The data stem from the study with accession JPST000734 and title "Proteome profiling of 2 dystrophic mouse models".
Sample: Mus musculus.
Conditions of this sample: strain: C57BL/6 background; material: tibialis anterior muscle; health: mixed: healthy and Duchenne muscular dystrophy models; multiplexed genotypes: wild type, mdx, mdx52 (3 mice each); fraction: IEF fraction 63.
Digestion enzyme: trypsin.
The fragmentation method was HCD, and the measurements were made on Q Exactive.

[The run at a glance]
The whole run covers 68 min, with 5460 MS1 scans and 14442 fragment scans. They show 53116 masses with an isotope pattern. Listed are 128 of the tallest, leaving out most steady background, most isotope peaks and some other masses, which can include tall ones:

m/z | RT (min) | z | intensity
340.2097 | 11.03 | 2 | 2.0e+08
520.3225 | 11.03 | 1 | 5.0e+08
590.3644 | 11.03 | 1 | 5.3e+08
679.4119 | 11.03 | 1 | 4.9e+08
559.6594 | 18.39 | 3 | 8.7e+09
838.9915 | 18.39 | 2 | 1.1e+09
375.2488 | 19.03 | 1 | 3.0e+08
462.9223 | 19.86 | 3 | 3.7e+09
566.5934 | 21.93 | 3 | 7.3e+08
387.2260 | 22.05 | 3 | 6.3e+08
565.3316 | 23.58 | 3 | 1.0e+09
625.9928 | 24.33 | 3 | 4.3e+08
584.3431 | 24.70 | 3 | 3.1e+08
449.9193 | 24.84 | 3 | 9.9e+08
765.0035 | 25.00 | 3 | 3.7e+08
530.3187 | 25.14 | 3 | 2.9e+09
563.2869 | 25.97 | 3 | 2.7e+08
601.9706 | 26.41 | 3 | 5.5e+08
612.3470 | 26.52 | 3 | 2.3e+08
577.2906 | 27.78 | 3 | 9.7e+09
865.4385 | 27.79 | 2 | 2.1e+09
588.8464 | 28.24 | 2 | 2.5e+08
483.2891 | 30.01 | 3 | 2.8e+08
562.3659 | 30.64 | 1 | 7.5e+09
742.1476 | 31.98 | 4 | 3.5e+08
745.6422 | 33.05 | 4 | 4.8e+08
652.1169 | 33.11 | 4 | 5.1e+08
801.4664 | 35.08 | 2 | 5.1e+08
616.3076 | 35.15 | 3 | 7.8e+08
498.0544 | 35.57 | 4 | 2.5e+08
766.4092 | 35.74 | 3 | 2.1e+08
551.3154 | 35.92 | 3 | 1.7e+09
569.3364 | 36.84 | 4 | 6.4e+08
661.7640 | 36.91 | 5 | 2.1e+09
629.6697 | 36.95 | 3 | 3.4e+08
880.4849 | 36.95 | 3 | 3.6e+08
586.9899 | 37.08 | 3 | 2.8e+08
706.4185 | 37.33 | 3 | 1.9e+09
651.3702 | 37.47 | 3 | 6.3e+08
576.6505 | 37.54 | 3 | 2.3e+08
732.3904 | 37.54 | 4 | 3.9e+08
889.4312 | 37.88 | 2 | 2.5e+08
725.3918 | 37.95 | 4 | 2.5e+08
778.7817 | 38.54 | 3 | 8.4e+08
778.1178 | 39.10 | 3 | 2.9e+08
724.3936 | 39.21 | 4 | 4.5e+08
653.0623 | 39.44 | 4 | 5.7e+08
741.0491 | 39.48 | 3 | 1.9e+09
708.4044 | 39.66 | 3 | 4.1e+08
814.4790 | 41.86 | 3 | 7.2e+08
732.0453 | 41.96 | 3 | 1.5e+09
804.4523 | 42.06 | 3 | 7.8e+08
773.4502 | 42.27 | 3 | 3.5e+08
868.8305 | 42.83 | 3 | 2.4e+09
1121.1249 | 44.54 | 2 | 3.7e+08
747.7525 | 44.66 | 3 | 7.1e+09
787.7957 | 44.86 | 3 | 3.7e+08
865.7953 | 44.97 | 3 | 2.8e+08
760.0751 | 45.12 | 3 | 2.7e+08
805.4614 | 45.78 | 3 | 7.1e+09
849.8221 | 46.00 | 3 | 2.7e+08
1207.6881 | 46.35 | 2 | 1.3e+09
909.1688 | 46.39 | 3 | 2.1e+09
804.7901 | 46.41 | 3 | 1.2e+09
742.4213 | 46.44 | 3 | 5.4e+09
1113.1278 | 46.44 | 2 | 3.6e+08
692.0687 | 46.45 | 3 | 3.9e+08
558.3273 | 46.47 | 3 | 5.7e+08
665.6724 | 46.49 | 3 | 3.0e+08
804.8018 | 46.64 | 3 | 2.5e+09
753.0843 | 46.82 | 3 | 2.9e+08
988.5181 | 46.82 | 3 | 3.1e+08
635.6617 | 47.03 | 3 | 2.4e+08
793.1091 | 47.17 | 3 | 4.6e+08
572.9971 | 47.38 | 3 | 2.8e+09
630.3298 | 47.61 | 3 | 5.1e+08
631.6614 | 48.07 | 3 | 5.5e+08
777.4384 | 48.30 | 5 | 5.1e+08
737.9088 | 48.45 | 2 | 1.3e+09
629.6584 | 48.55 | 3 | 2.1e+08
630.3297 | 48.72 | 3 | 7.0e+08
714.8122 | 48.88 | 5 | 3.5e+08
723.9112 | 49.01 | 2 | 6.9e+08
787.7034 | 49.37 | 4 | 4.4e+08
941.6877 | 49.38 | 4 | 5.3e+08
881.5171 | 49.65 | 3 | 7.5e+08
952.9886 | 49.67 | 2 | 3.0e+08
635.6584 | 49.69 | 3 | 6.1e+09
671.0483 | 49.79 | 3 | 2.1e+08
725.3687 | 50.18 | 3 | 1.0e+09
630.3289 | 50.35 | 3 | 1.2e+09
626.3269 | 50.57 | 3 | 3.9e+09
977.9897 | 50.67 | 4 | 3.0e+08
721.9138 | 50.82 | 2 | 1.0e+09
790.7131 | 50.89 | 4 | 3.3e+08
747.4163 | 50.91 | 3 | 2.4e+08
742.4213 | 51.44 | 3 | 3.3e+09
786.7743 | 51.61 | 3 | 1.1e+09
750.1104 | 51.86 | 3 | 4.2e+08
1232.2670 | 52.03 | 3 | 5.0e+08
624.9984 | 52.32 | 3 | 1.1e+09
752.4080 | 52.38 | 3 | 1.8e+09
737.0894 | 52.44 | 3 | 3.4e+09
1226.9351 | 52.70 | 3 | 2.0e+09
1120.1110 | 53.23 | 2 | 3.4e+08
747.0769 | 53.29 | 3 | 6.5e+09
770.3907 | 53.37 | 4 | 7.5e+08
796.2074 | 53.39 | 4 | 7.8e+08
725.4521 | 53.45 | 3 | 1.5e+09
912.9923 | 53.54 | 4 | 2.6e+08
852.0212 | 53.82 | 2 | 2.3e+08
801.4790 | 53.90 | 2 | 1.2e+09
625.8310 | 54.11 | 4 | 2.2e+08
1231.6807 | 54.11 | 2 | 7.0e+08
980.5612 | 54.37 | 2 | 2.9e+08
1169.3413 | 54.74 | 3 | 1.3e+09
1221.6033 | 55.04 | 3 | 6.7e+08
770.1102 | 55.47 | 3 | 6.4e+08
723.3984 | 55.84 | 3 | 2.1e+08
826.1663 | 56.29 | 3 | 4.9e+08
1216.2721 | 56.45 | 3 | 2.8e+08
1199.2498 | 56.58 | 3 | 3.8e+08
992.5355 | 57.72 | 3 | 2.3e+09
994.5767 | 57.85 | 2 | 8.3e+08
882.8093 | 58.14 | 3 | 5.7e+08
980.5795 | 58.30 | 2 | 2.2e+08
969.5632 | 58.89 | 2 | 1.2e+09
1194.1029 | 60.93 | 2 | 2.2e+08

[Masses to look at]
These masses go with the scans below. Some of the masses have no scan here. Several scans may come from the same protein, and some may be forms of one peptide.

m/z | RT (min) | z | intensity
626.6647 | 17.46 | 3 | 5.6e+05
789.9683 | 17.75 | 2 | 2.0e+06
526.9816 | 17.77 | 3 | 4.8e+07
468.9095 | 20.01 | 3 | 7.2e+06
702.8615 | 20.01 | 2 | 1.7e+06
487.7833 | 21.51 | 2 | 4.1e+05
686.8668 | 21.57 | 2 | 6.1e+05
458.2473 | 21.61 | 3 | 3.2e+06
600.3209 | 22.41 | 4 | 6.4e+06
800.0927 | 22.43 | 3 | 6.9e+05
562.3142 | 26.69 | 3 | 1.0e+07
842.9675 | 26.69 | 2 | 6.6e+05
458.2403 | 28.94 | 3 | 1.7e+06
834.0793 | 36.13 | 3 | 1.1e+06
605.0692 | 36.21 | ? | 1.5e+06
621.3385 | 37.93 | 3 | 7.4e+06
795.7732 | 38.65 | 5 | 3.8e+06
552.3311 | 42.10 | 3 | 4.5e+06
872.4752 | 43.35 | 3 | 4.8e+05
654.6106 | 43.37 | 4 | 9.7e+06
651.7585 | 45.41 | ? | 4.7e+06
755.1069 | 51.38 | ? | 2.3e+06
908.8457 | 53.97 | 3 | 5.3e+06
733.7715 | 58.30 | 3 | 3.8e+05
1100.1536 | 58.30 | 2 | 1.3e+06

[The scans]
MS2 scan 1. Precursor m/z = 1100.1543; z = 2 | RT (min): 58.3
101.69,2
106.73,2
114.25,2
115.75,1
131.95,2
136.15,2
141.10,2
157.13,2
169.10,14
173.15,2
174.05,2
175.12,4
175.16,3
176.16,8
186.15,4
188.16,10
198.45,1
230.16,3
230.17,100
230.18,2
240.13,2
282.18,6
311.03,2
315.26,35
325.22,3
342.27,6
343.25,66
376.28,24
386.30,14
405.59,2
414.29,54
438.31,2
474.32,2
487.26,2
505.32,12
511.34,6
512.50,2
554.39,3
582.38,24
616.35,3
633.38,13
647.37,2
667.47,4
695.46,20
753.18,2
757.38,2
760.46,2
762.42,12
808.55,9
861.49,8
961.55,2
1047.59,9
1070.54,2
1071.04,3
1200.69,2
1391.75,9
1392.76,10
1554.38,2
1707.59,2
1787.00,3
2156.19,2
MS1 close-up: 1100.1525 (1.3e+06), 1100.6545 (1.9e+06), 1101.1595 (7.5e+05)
Rank 1: [TMT6plex]-IAPALISSGISVVEQEK[TMT6plex] [99%]
From: Gamma-enolase (Eno2, P17183)
Assigned peaks: {"y1": 376.28, "y2": 505.32, "y3": 633.38, "y4": 762.42, "y5": 861.49, "y7": 1047.59, "y11": 1391.75, "b1": 343.25, "b2": 414.29, "b3": 511.34, "b4": 582.38, "b5": 695.46, "b6": 808.55, "y3-17": 616.35, "a1": 315.26, "a2": 386.30, "a4": 554.39, "a5": 667.47, "int(AP-28)": 141.10, "int(AP)": 169.10, "int(APA)": 240.13, "int(PAL)": 282.18, "tag ion": 230.17, "y11 isotope": 1392.76}

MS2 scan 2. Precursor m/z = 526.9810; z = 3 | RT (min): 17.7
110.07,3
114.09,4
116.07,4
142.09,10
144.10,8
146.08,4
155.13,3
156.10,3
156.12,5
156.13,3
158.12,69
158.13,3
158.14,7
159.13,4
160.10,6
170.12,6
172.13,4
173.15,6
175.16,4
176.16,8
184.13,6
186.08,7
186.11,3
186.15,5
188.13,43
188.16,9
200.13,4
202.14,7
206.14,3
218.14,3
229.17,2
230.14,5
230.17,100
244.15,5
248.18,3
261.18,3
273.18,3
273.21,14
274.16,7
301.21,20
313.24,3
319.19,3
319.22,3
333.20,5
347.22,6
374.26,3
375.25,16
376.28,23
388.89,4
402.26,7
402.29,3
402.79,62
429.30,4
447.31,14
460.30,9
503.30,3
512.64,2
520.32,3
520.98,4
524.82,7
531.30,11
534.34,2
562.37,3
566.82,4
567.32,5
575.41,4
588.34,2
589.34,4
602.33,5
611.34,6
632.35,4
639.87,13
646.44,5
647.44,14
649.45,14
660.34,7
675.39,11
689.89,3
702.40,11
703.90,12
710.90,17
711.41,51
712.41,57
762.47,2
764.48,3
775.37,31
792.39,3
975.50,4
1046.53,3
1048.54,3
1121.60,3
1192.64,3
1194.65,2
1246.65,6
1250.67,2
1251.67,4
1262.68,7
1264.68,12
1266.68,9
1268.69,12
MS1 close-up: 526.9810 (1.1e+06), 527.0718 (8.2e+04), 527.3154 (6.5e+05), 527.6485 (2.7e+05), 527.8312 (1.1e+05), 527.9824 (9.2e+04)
Rank 1: [TMT6plex]-ATEEDK[TMT6plex]AK[TMT6plex] [99%]
From: Vacuolar protein sorting-associated protein 4A (Vps4a, Q8VEJ9)
Assigned peaks: {"y1": 376.28, "y2": 447.31, "y3(2+)": 402.79, "y4(2+)": 460.30, "y5(2+)": 524.82, "y6(2+)": 589.34, "y7(2+)": 639.87, "b1": 301.21, "b2": 402.26, "b3": 531.30, "b4": 660.34, "b5": 775.37, "b6(2+)": 566.82, "b7(2+)": 602.33, "y2-18": 429.30, "a1": 273.21, "a2": 374.26, "a3": 503.30, "a4": 632.35, "prec-18(3+)": 520.98, "tag ion": 230.17, "b6(2+) isotope": 567.32}

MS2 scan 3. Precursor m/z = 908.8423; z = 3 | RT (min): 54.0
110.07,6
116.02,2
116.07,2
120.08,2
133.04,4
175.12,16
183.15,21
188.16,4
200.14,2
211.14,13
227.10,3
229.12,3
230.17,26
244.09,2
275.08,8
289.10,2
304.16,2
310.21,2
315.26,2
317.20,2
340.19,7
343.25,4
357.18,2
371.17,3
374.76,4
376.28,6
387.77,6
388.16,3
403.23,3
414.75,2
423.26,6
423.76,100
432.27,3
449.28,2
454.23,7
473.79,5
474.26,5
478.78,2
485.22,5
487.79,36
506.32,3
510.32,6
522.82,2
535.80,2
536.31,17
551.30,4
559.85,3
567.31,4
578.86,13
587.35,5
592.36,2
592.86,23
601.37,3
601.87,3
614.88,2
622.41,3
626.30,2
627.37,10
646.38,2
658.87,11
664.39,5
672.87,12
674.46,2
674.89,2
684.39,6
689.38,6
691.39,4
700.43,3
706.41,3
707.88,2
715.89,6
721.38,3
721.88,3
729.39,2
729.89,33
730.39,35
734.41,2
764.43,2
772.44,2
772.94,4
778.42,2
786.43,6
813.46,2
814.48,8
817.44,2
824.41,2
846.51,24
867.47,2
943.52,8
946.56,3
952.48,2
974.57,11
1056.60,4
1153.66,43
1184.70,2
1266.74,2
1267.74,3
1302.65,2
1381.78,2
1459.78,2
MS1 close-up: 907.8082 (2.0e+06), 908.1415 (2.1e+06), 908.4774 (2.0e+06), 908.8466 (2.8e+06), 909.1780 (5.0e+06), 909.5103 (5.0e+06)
Rank 1: [TMT6plex]-SK[TMT6plex]GDQPLC[Carbamidomethyl]NIPIENILAVER [99%]
From: Ras GTPase-activating protein 3 (Rasa3, Q60790)
Assigned peaks: {"y1": 175.12, "y2": 304.16, "y3": 403.23, "y4": 474.26, "y5": 587.35, "y6": 700.43, "y7": 814.48, "y8": 943.52, "y9": 1056.60, "y10": 1153.66, "y11": 1266.74, "b1": 317.20, "b2": 674.46, "b4": 846.51, "b4(2+)": 423.76, "b5": 974.57, "b5(2+)": 487.79, "b6(2+)": 536.31, "b7": 1184.70, "b7(2+)": 592.86, "b8(2+)": 672.87, "b9(2+)": 729.89, "b10(2+)": 786.43, "y15-17(2+)": 867.47, "b4-18(2+)": 414.75, "b5-18(2+)": 478.78, "b9-17(2+)": 721.38, "int(PL-28)": 183.15, "int(PL)": 211.14, "int(VE)": 229.12, "int(DQ)": 244.09, "int(C[Carbamidomethyl]N)": 275.08, "int(PIE)": 340.19, "int(IEN)": 357.18, "int(PLC[Carbamidomethyl])": 371.17, "int(LC[Carbamidomethyl]N)": 388.16, "int(DQPL)": 454.23, "int(PLC[Carbamidomethyl]N)": 485.22, "int(PIENI)": 567.31, "C(cam) immonium": 133.04, "tag ion": 230.17, "b9-17(2+) isotope": 721.88, "b9(2+) isotope": 730.39, "y11 isotope": 1267.74}

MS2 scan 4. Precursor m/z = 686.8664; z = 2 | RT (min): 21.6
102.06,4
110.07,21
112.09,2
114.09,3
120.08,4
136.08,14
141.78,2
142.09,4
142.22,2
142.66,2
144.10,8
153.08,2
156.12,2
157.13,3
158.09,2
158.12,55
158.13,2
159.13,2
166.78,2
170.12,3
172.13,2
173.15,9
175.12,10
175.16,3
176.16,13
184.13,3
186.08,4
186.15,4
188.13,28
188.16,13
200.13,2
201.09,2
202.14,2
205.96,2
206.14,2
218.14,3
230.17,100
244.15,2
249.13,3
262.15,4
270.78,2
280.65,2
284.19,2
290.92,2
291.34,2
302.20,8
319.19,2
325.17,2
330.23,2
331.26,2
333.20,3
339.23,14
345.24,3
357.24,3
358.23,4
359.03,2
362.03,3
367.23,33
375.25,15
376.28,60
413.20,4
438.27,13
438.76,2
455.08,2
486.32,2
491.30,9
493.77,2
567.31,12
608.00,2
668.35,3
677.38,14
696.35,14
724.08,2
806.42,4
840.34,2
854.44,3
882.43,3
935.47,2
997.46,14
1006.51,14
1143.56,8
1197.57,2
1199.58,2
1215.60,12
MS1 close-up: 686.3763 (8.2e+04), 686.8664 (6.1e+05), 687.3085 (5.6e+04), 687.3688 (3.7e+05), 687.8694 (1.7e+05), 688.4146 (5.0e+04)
Rank 1: [TMT6plex]-HAEEWDK[TMT6plex] [99%]
From: Amine oxidase [flavin-containing] A (Maoa, Q64133)
Assigned peaks: {"y1": 376.28, "y2": 491.30, "y3": 677.38, "y4": 806.42, "y5": 935.47, "y6": 1006.51, "b1": 367.23, "b2": 438.27, "b3": 567.31, "b4": 696.35, "b5": 882.43, "b6": 997.46, "a1": 339.23, "a4": 668.35, "a5": 854.44, "E immonium": 102.06, "H immonium": 110.07, "tag ion": 230.17}

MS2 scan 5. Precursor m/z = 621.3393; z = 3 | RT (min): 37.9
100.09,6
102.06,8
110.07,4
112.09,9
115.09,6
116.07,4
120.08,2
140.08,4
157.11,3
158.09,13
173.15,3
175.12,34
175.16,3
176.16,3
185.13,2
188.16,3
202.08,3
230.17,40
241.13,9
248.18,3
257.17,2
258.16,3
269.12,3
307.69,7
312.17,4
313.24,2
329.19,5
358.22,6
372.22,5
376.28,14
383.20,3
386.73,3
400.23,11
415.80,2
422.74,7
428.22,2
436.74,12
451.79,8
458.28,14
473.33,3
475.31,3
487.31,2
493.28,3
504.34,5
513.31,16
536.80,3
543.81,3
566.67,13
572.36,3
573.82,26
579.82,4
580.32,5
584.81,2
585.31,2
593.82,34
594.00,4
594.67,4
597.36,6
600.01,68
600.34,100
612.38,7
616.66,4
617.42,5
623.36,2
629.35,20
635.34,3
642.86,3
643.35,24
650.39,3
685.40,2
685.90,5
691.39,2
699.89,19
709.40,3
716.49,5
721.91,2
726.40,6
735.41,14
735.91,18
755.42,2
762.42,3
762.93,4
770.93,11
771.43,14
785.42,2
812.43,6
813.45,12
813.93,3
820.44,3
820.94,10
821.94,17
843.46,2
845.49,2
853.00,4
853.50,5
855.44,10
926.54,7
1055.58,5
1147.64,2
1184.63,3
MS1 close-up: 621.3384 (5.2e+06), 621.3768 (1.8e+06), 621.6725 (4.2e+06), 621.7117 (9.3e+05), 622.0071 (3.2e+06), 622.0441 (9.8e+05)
Rank 1: [TMT6plex]-K[Succinyl]REELSNVLAAM[Oxidation]R [90%]
From: Large ribosomal subunit protein eL36 (Rpl36, P47964)
Assigned peaks: {"y1": 175.12, "b1": 458.28, "b2(2+)": 307.69, "b3(2+)": 372.22, "b4(2+)": 436.74, "b5(2+)": 493.28, "b6(2+)": 536.80, "b7(2+)": 593.82, "b8(2+)": 643.35, "b9(2+)": 699.89, "b10(2+)": 735.41, "b11(2+)": 770.93, "y1-18": 157.11, "y1-17": 158.09, "y2-64": 258.16, "y3-64": 329.19, "y4-64": 400.23, "y5-64": 513.31, "y6-64": 612.38, "y8-64": 813.45, "y9-64": 926.54, "y10-64": 1055.58, "y11-64": 1184.63, "b2-17": 597.36, "b3-17": 726.40, "b4-17": 855.44, "b4-17(2+)": 428.22, "b7-18(2+)": 584.81, "b7-17(2+)": 585.31, "b9-17(2+)": 691.39, "b11-17(2+)": 762.42, "prec-64(3+)": 600.01, "E immonium": 102.06, "R-17 immonium": 112.09, "tag ion": 230.17, "prec-64(3+) isotope": 600.34, "b10(2+) isotope": 735.91, "b11-17(2+) isotope": 762.93, "b11(2+) isotope": 771.43}

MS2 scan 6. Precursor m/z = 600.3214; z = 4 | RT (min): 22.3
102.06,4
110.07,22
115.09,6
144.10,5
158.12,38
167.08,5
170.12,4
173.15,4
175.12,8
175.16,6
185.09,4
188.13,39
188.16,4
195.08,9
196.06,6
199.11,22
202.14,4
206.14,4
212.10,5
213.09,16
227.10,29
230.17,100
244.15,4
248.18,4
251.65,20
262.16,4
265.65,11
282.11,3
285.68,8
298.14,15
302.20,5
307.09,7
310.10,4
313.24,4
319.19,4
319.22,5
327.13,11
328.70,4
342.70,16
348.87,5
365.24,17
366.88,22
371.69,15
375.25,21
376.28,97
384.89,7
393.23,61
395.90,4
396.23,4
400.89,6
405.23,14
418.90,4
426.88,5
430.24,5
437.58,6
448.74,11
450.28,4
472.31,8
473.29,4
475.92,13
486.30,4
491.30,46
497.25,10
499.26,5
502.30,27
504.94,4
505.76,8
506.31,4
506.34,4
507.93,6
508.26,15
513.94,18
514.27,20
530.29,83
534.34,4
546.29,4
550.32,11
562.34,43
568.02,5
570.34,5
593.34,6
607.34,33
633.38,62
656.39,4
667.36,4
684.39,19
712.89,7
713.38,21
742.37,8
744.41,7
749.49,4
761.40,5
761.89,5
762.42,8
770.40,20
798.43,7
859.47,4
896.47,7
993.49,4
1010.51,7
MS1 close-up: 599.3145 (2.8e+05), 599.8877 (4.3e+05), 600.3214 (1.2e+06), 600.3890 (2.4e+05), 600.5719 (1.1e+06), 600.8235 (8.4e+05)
Rank 1: [TMT6plex]-YHPDK[TMT6plex]NPDNPEAADK[TMT6plex] [99%]
From: DnaJ homolog subfamily C member 5 (Dnajc5, P60904)
Assigned peaks: {"y1": 376.28, "y2": 491.30, "y3": 562.34, "y4": 633.38, "y5": 762.42, "y6": 859.47, "y6(2+)": 430.24, "b1": 393.23, "b2": 530.29, "b2(2+)": 265.65, "b4": 742.37, "b4(2+)": 371.69, "b5(2+)": 550.32, "b6(2+)": 607.34, "b6(3+)": 405.23, "b7(3+)": 437.58, "b8(2+)": 713.38, "b8(3+)": 475.92, "b9(2+)": 770.40, "b9(3+)": 513.94, "b10(3+)": 546.29, "y2-18": 473.29, "y5-18": 744.41, "b9-18(2+)": 761.40, "b9-17(2+)": 761.89, "a1": 365.24, "a2": 502.30, "int(PD-28)": 185.09, "int(PE-28)": 199.11, "int(NP)": 212.10, "int(PD)": 213.09, "int(PE)": 227.10, "int(PEA)": 298.14, "int(NPD)": 327.13, "int(K[TMT6plex]N)": 472.31, "int(PDK[TMT6plex])": 570.34, "int(PDK[TMT6plex]N)": 684.39, "int(PDK[TMT6plex]NPD)": 896.47, "E immonium": 102.06, "H immonium": 110.07, "tag ion": 230.17, "b9(3+) isotope": 514.27}

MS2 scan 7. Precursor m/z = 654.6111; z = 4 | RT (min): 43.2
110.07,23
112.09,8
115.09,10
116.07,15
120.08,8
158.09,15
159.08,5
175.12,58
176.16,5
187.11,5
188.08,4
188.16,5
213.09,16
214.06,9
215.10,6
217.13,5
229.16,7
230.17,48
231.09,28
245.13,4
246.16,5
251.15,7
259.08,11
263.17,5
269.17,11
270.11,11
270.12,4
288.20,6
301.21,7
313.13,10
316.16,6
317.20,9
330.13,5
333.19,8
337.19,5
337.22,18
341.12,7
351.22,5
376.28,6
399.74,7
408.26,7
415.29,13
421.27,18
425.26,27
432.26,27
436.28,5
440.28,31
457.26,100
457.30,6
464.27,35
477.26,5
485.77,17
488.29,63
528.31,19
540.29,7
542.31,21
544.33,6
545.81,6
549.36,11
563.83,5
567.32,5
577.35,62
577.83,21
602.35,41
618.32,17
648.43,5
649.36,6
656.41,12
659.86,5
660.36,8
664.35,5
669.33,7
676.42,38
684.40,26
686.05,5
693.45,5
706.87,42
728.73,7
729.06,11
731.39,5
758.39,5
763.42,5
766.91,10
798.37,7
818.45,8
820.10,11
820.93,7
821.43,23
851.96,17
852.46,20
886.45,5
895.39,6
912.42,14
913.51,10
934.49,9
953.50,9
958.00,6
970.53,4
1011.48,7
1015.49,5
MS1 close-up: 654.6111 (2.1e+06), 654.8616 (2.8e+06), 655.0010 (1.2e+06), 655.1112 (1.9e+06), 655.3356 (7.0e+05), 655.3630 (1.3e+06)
Rank 1: [TMT6plex]-ARPFPDGLAE[Methyl]DIDK[TMT6plex]GEVSAR [90%]
From: Elongation factor 2 (Eef2, P58252)
Assigned peaks: {"y1": 175.12, "y2": 246.16, "y3": 333.19, "y4": 432.26, "y6": 618.32, "y7(2+)": 488.29, "y8(2+)": 545.81, "y9(2+)": 602.35, "y10(2+)": 659.86, "y11(2+)": 731.39, "y12(2+)": 766.91, "y14(2+)": 851.96, "y16(2+)": 958.00, "b1": 301.21, "b2": 457.30, "b2(2+)": 229.16, "b4(2+)": 351.22, "b5(2+)": 399.74, "b6": 913.51, "b6(2+)": 457.26, "b7": 970.53, "b7(2+)": 485.77, "b8(2+)": 542.31, "b9(2+)": 577.83, "b10(2+)": 649.36, "b11(2+)": 706.87, "b12(2+)": 763.42, "b13(2+)": 820.93, "b16(3+)": 728.73, "y1-17": 158.09, "y3-17": 316.16, "b2-17": 440.28, "b3-17(2+)": 269.17, "b4-17": 684.40, "b7-17": 953.50, "b7-17(2+)": 477.26, "int(SA)": 159.08, "int(VS)": 187.11, "int(PD)": 213.09, "int(AE[Methyl])": 215.10, "int(PF-28)": 217.13, "int(PF)": 245.13, "int(PDG)": 270.11, "int(AE[Methyl]D)": 330.13, "int(K[TMT6plex]G)": 415.29, "int(K[TMT6plex]GE)": 544.33, "R-17 immonium": 112.09, "F immonium": 120.08, "tag ion": 230.17, "b16(3+) isotope": 729.06, "y14(2+) isotope": 852.46}

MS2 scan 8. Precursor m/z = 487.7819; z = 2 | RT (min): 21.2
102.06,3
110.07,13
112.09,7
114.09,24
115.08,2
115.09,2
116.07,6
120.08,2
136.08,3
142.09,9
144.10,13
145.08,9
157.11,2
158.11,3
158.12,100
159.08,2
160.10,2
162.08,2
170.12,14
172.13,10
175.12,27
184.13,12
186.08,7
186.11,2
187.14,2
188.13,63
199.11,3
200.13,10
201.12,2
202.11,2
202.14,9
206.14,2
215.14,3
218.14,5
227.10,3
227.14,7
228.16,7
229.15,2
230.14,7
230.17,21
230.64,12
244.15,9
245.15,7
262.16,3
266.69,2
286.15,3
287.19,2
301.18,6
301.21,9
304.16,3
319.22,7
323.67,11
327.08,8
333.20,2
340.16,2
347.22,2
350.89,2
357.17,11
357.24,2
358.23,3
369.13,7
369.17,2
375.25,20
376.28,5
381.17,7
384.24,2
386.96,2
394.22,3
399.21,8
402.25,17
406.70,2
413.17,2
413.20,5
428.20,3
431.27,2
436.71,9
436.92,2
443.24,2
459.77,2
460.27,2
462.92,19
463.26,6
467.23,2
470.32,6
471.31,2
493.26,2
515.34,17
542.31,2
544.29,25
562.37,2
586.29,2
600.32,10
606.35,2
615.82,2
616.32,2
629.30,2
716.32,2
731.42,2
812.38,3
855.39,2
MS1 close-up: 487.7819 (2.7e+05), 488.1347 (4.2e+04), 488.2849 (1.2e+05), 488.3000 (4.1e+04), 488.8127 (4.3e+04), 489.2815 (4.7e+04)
Rank 1: not identified

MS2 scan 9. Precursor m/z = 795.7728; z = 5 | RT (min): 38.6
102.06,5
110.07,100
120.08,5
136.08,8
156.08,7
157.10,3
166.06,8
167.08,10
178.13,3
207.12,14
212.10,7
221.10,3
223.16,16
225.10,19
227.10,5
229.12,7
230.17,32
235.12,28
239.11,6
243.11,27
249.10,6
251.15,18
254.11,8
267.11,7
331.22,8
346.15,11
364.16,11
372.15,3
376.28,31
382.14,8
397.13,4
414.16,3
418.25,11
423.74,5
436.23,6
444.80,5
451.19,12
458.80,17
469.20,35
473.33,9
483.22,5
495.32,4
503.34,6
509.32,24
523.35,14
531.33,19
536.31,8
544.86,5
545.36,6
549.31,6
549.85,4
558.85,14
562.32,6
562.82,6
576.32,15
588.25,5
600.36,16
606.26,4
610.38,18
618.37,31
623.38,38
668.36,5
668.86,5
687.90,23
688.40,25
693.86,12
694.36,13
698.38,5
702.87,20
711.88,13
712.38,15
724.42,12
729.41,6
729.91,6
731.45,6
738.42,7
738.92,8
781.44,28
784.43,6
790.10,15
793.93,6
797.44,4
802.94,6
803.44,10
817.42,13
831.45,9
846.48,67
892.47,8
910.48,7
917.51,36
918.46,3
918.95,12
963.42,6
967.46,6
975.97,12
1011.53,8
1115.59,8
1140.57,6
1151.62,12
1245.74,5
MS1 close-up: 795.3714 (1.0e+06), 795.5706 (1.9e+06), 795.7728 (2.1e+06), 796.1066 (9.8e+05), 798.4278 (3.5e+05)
Rank 1: [TMT6plex]-TSLSLDAPHPSSPNSDNVGQLHIM[Oxidation]DYNETHPEHS with an M+3 precursor [50%]; alternatively [TMT6plex]-TSLSLDAPHPSSPNSDN[Deamidated]VGQLHIM[Oxidation]DYNETHPEHS with an M+2 precursor [30%]; alternatively other [20%]
From: Hamartin (Tsc1, Q9EP53), if the peptide is right
Assigned peaks, taking the likeliest candidate: {"y2": 243.11, "y3": 372.15, "y4": 469.20, "y5": 606.26, "b1": 331.22, "b2": 418.25, "b3": 531.33, "b4": 618.37, "b5": 731.45, "b6": 846.48, "b7": 917.51, "b9": 1151.62, "b9(2+)": 576.32, "b11(2+)": 668.36, "b12(2+)": 711.88, "b14(2+)": 817.42, "y2-18": 225.10, "y4-18": 451.19, "y5-18": 588.25, "b4-18": 600.36, "b12-18(2+)": 702.87, "a3": 503.34, "int(HPE-18)": 346.15, "int(HPE)": 364.16, "int(PNSD)": 414.16, "int(GQLH)": 436.23, "int(PSSPN)": 483.22, "E immonium": 102.06, "H immonium": 110.07, "Y immonium": 136.08, "tag ion": 230.17, "b11(2+) isotope": 668.86, "b12(2+) isotope": 712.38}

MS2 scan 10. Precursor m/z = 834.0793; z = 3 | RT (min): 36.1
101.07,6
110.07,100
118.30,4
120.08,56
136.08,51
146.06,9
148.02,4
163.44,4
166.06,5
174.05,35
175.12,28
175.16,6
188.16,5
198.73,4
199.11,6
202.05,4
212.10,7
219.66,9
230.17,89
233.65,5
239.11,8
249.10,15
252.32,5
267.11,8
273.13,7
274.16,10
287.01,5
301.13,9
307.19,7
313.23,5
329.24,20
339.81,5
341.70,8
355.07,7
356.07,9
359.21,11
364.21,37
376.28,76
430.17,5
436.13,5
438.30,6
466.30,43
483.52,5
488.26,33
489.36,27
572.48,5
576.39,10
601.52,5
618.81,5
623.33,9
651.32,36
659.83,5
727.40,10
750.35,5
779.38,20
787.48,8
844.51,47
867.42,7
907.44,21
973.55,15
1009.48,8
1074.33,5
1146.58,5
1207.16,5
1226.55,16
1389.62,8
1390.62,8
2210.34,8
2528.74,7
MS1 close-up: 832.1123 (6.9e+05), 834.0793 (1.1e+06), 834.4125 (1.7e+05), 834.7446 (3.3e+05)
Rank 1: unknown

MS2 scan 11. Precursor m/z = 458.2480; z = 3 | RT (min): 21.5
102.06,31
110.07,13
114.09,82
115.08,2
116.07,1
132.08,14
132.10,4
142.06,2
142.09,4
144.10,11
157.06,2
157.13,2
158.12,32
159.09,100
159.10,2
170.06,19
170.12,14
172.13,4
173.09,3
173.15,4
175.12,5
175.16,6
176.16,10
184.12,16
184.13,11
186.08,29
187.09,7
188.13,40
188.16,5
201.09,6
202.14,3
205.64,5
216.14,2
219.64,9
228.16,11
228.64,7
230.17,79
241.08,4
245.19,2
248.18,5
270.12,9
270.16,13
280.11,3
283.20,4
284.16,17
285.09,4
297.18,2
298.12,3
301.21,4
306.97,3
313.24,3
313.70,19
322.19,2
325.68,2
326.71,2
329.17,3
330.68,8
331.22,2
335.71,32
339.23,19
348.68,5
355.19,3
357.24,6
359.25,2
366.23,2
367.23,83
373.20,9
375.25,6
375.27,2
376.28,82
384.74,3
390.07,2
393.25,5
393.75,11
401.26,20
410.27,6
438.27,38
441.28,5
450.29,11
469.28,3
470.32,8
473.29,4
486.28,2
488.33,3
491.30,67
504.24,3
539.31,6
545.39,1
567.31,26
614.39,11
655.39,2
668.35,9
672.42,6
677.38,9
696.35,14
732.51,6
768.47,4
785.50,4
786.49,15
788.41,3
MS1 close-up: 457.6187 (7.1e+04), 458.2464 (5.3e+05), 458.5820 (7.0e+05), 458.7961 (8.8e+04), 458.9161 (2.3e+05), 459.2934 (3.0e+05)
The same neutral mass as scan 4, in a different charge state and at about the same time. Recurring here: that scan's b1, b2, b3, b4, y1, y2 and y3.
Rank 1: [TMT6plex]-HAEEWDK[TMT6plex] [98%]
From: Amine oxidase [flavin-containing] A (Maoa, Q64133)
Assigned peaks: {"y1": 376.28, "y2": 491.30, "y3": 677.38, "b1": 367.23, "b1(2+)": 184.12, "b2": 438.27, "b2(2+)": 219.64, "b3": 567.31, "b3(2+)": 284.16, "b4": 696.35, "b4(2+)": 348.68, "y1-17": 359.25, "y2-18": 473.29, "y3-17(2+)": 330.68, "y4-18": 788.41, "a1": 339.23, "a2": 410.27, "a3": 539.31, "a4": 668.35, "int(AE-28)": 173.09, "int(AE)": 201.09, "E immonium": 102.06, "H immonium": 110.07, "W immonium": 159.09, "tag ion": 230.17}

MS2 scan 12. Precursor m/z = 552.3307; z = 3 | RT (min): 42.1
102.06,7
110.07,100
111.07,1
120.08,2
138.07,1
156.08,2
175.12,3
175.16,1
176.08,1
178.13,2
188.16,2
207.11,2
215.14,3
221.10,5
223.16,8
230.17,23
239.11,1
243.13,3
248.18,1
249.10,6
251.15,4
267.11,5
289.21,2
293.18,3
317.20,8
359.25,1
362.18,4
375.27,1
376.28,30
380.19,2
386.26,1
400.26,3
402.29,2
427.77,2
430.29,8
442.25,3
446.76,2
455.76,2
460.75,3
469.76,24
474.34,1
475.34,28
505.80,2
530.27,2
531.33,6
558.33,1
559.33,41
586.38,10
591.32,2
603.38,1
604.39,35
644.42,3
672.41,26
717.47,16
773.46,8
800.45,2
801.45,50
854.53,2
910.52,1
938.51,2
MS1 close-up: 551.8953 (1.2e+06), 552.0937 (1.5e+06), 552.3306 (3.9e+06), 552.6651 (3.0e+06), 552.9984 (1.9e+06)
Rank 1: [TMT6plex]-SLELEHIEVK[TMT6plex] [99%]
From: Leucine--tRNA ligase, cytoplasmic (Lars1, Q8BMJ2)
Assigned peaks: {"y1": 376.28, "y2": 475.34, "y3": 604.39, "y4": 717.47, "y5": 854.53, "y5(2+)": 427.77, "b1": 317.20, "b2": 430.29, "b3": 559.33, "b4": 672.41, "b5": 801.45, "b6": 938.51, "b6(2+)": 469.76, "y1-17": 359.25, "y3-18": 586.38, "b6-18(2+)": 460.75, "a1": 289.21, "a2": 402.29, "a3": 531.33, "a4": 644.42, "a5": 773.46, "a6": 910.52, "int(LE-28)": 215.14, "int(HI-28)": 223.16, "int(EH-28)": 239.11, "int(LE)": 243.13, "int(EH-18)": 249.10, "int(HI)": 251.15, "int(EH)": 267.11, "int(LEH-18)": 362.18, "int(LEH)": 380.19, "E immonium": 102.06, "H immonium": 110.07, "tag ion": 230.17}

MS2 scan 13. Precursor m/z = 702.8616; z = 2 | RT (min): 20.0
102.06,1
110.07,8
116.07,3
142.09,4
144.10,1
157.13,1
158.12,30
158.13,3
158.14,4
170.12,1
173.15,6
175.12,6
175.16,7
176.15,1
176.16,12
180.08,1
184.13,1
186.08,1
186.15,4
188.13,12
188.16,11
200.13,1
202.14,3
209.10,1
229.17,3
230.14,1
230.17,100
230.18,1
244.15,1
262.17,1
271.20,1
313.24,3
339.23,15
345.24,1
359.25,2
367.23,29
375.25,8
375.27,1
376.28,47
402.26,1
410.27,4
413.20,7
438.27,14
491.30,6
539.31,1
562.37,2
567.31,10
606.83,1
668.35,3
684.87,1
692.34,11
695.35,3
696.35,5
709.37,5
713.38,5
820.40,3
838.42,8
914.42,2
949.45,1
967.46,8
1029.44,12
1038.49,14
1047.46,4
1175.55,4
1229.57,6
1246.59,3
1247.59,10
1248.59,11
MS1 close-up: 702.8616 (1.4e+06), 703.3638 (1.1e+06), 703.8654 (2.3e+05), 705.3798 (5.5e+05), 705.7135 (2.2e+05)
Relative to scan 11, the neutral mass is about 31.99 Da heavier. The peaks in common include that scan's b1, b2, b3, b4, y1 and y2. Moved by the same mass: that scan's y3 to 709.37.
Rank 1: [TMT6plex]-HAEEW[Dioxidation]DK[TMT6plex] [90%]
From: Amine oxidase [flavin-containing] A (Maoa, Q64133)
Assigned peaks: {"y1": 376.28, "y2": 491.30, "y3": 709.37, "y4": 838.42, "y5": 967.46, "y6": 1038.49, "b1": 367.23, "b2": 438.27, "b3": 567.31, "b4": 696.35, "b5": 914.42, "b6": 1029.44, "y1-17": 359.25, "y3-17": 692.34, "y4-18": 820.40, "y5-18": 949.45, "a1": 339.23, "a2": 410.27, "a3": 539.31, "a4": 668.35, "E immonium": 102.06, "H immonium": 110.07, "tag ion": 230.17}

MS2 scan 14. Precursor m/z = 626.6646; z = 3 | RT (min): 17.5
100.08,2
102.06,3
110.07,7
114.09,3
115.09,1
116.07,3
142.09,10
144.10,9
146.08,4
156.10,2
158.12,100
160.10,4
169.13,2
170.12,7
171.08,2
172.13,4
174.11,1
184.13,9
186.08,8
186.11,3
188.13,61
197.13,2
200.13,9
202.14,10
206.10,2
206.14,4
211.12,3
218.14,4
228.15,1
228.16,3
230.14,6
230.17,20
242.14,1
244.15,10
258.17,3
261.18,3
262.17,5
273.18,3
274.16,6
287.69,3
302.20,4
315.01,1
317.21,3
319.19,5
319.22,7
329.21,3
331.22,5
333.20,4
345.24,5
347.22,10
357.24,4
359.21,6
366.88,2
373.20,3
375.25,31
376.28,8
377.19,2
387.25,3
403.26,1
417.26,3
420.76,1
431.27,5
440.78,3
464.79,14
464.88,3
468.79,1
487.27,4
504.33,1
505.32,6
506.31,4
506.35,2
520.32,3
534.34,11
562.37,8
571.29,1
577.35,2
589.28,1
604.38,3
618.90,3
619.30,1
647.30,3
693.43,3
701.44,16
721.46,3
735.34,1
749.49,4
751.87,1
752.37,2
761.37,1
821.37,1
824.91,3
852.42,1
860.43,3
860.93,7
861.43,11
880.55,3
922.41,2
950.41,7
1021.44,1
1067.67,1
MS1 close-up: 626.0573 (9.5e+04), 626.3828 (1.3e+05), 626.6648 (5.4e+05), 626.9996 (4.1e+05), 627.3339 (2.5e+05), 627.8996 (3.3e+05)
Rank 1: [TMT6plex]-EQC[Carbamidomethyl]SSEARPVEK[TMT6plex] [90%]
From: Zinc finger HIT domain-containing protein 3 (Znhit3, Q9CQK1)
Assigned peaks: {"y1": 376.28, "y2": 505.32, "y3": 604.38, "y4": 701.44, "y6(2+)": 464.79, "b1": 359.21, "b2": 487.27, "b3": 647.30, "b5": 821.37, "b6": 950.41, "b7": 1021.44, "b8(2+)": 589.28, "y5-17(2+)": 420.76, "a1": 331.22, "a3": 619.30, "a6": 922.41, "E immonium": 102.06, "tag ion": 230.17}

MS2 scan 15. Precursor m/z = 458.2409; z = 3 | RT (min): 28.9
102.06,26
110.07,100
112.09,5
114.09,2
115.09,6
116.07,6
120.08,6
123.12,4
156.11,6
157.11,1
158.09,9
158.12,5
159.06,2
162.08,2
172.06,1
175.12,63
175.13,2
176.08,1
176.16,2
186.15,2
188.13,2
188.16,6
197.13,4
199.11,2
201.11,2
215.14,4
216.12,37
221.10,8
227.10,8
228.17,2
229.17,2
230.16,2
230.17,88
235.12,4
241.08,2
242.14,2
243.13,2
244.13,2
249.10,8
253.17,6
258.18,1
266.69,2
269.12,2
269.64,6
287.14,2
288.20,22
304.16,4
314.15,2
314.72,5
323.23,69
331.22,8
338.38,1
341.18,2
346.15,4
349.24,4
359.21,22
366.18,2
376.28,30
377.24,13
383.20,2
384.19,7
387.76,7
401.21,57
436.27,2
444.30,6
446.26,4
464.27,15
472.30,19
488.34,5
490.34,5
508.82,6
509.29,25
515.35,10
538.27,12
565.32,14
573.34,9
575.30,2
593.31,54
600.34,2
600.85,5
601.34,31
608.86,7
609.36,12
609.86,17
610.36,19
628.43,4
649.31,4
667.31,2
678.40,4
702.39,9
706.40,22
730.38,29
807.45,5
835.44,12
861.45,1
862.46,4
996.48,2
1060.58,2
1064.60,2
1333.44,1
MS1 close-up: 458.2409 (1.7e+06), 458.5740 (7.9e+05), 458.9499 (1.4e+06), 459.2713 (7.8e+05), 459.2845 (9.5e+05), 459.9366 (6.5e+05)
Rank 1: [TMT6plex]-FSELEHPER [99%]
From: TGF-beta receptor type-2 (Tgfbr2, Q62312)
Assigned peaks: {"y1": 175.12, "y2": 304.16, "y3": 401.21, "y3(2+)": 201.11, "y4": 538.27, "y4(2+)": 269.64, "y5": 667.31, "y8": 996.48, "b1": 377.24, "b2": 464.27, "b3": 593.31, "b4": 706.40, "b5": 835.44, "y1-18": 157.11, "y1-17": 158.09, "y2-17": 287.14, "y3-18": 383.20, "y3-17": 384.19, "y5-18": 649.31, "b2-18": 446.26, "b3-18": 575.30, "a1": 349.24, "a2": 436.27, "a3": 565.32, "a4": 678.40, "a5": 807.45, "E immonium": 102.06, "H immonium": 110.07, "R-17 immonium": 112.09, "F immonium": 120.08, "tag ion": 230.17}

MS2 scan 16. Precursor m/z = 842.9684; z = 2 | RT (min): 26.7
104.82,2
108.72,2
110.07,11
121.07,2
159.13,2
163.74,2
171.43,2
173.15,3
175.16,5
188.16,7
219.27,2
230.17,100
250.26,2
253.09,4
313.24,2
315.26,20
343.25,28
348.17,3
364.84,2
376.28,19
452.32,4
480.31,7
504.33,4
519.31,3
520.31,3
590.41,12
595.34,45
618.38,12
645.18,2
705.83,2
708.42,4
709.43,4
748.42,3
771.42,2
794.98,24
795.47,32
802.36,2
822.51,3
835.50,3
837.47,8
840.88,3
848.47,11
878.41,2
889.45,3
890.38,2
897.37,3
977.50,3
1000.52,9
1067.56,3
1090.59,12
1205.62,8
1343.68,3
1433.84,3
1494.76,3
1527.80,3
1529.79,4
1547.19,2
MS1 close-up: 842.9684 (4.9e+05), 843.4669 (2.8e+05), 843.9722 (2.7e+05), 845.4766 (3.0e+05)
Rank 1: [TMT6plex]-LHDIETENQK[TMT6plex] [99%]
From: Homeobox protein cut-like 1 (Cux1, P53564)
Assigned peaks: {"y1": 376.28, "y2": 504.33, "y3": 618.38, "y5": 848.47, "y6": 977.50, "y7": 1090.59, "y8": 1205.62, "b1": 343.25, "b2": 480.31, "b3": 595.34, "b4": 708.42, "b5": 837.47, "b7": 1067.56, "a1": 315.26, "a2": 452.32, "int(HD)": 253.09, "H immonium": 110.07, "tag ion": 230.17}

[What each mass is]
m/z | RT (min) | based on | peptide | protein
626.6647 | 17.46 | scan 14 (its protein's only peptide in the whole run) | [TMT6plex]-EQC[Carbamidomethyl]SSEARPVEK[TMT6plex] | Znhit3 (rests on one peptide)
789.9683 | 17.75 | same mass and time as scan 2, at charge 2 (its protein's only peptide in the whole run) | [TMT6plex]-ATEEDK[TMT6plex]AK[TMT6plex] | Vps4a (rests on one peptide)
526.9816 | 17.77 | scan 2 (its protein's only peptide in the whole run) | [TMT6plex]-ATEEDK[TMT6plex]AK[TMT6plex] | Vps4a (rests on one peptide)
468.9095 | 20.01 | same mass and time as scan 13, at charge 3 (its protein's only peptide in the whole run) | [TMT6plex]-HAEEW[Dioxidation]DK[TMT6plex] | Maoa (rests on one peptide)
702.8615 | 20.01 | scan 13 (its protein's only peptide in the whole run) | [TMT6plex]-HAEEW[Dioxidation]DK[TMT6plex] | Maoa (rests on one peptide)
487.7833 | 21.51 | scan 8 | not assigned | -
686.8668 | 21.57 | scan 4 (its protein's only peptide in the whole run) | [TMT6plex]-HAEEWDK[TMT6plex] | Maoa (rests on one peptide)
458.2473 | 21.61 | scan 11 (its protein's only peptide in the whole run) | [TMT6plex]-HAEEWDK[TMT6plex] | Maoa (rests on one peptide)
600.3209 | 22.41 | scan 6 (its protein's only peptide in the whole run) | [TMT6plex]-YHPDK[TMT6plex]NPDNPEAADK[TMT6plex] | Dnajc5 (rests on one peptide)
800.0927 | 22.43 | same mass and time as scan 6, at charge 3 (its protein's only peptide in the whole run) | [TMT6plex]-YHPDK[TMT6plex]NPDNPEAADK[TMT6plex] | Dnajc5 (rests on one peptide)
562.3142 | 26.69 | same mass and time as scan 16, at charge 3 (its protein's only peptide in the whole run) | [TMT6plex]-LHDIETENQK[TMT6plex] | Cux1 (rests on one peptide)
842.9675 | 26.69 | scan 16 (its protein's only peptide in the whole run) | [TMT6plex]-LHDIETENQK[TMT6plex] | Cux1 (rests on one peptide)
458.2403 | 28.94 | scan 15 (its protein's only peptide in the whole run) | [TMT6plex]-FSELEHPER | Tgfbr2 (rests on one peptide)
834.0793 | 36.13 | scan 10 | not assigned | -
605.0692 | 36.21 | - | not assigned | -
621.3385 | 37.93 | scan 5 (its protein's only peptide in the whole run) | [TMT6plex]-K[Succinyl]REELSNVLAAM[Oxidation]R | Rpl36 (rests on one peptide)
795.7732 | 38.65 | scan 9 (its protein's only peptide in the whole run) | [TMT6plex]-TSLSLDAPHPSSPNSDNVGQLHIM[Oxidation]DYNETHPEHS with an M+3 precursor (only a guess) | Tsc1, if the peptide is right (rests on one peptide)
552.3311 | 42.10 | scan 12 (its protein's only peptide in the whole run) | [TMT6plex]-SLELEHIEVK[TMT6plex] | Lars1 (rests on one peptide)
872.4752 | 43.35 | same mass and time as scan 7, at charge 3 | [TMT6plex]-ARPFPDGLAE[Methyl]DIDK[TMT6plex]GEVSAR | Eef2
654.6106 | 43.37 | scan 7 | [TMT6plex]-ARPFPDGLAE[Methyl]DIDK[TMT6plex]GEVSAR | Eef2
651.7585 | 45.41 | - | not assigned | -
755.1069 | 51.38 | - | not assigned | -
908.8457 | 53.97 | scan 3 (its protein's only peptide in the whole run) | [TMT6plex]-SK[TMT6plex]GDQPLC[Carbamidomethyl]NIPIENILAVER | Rasa3 (rests on one peptide)
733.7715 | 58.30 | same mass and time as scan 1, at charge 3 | [TMT6plex]-IAPALISSGISVVEQEK[TMT6plex] | Eno2
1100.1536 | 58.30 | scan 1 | [TMT6plex]-IAPALISSGISVVEQEK[TMT6plex] | Eno2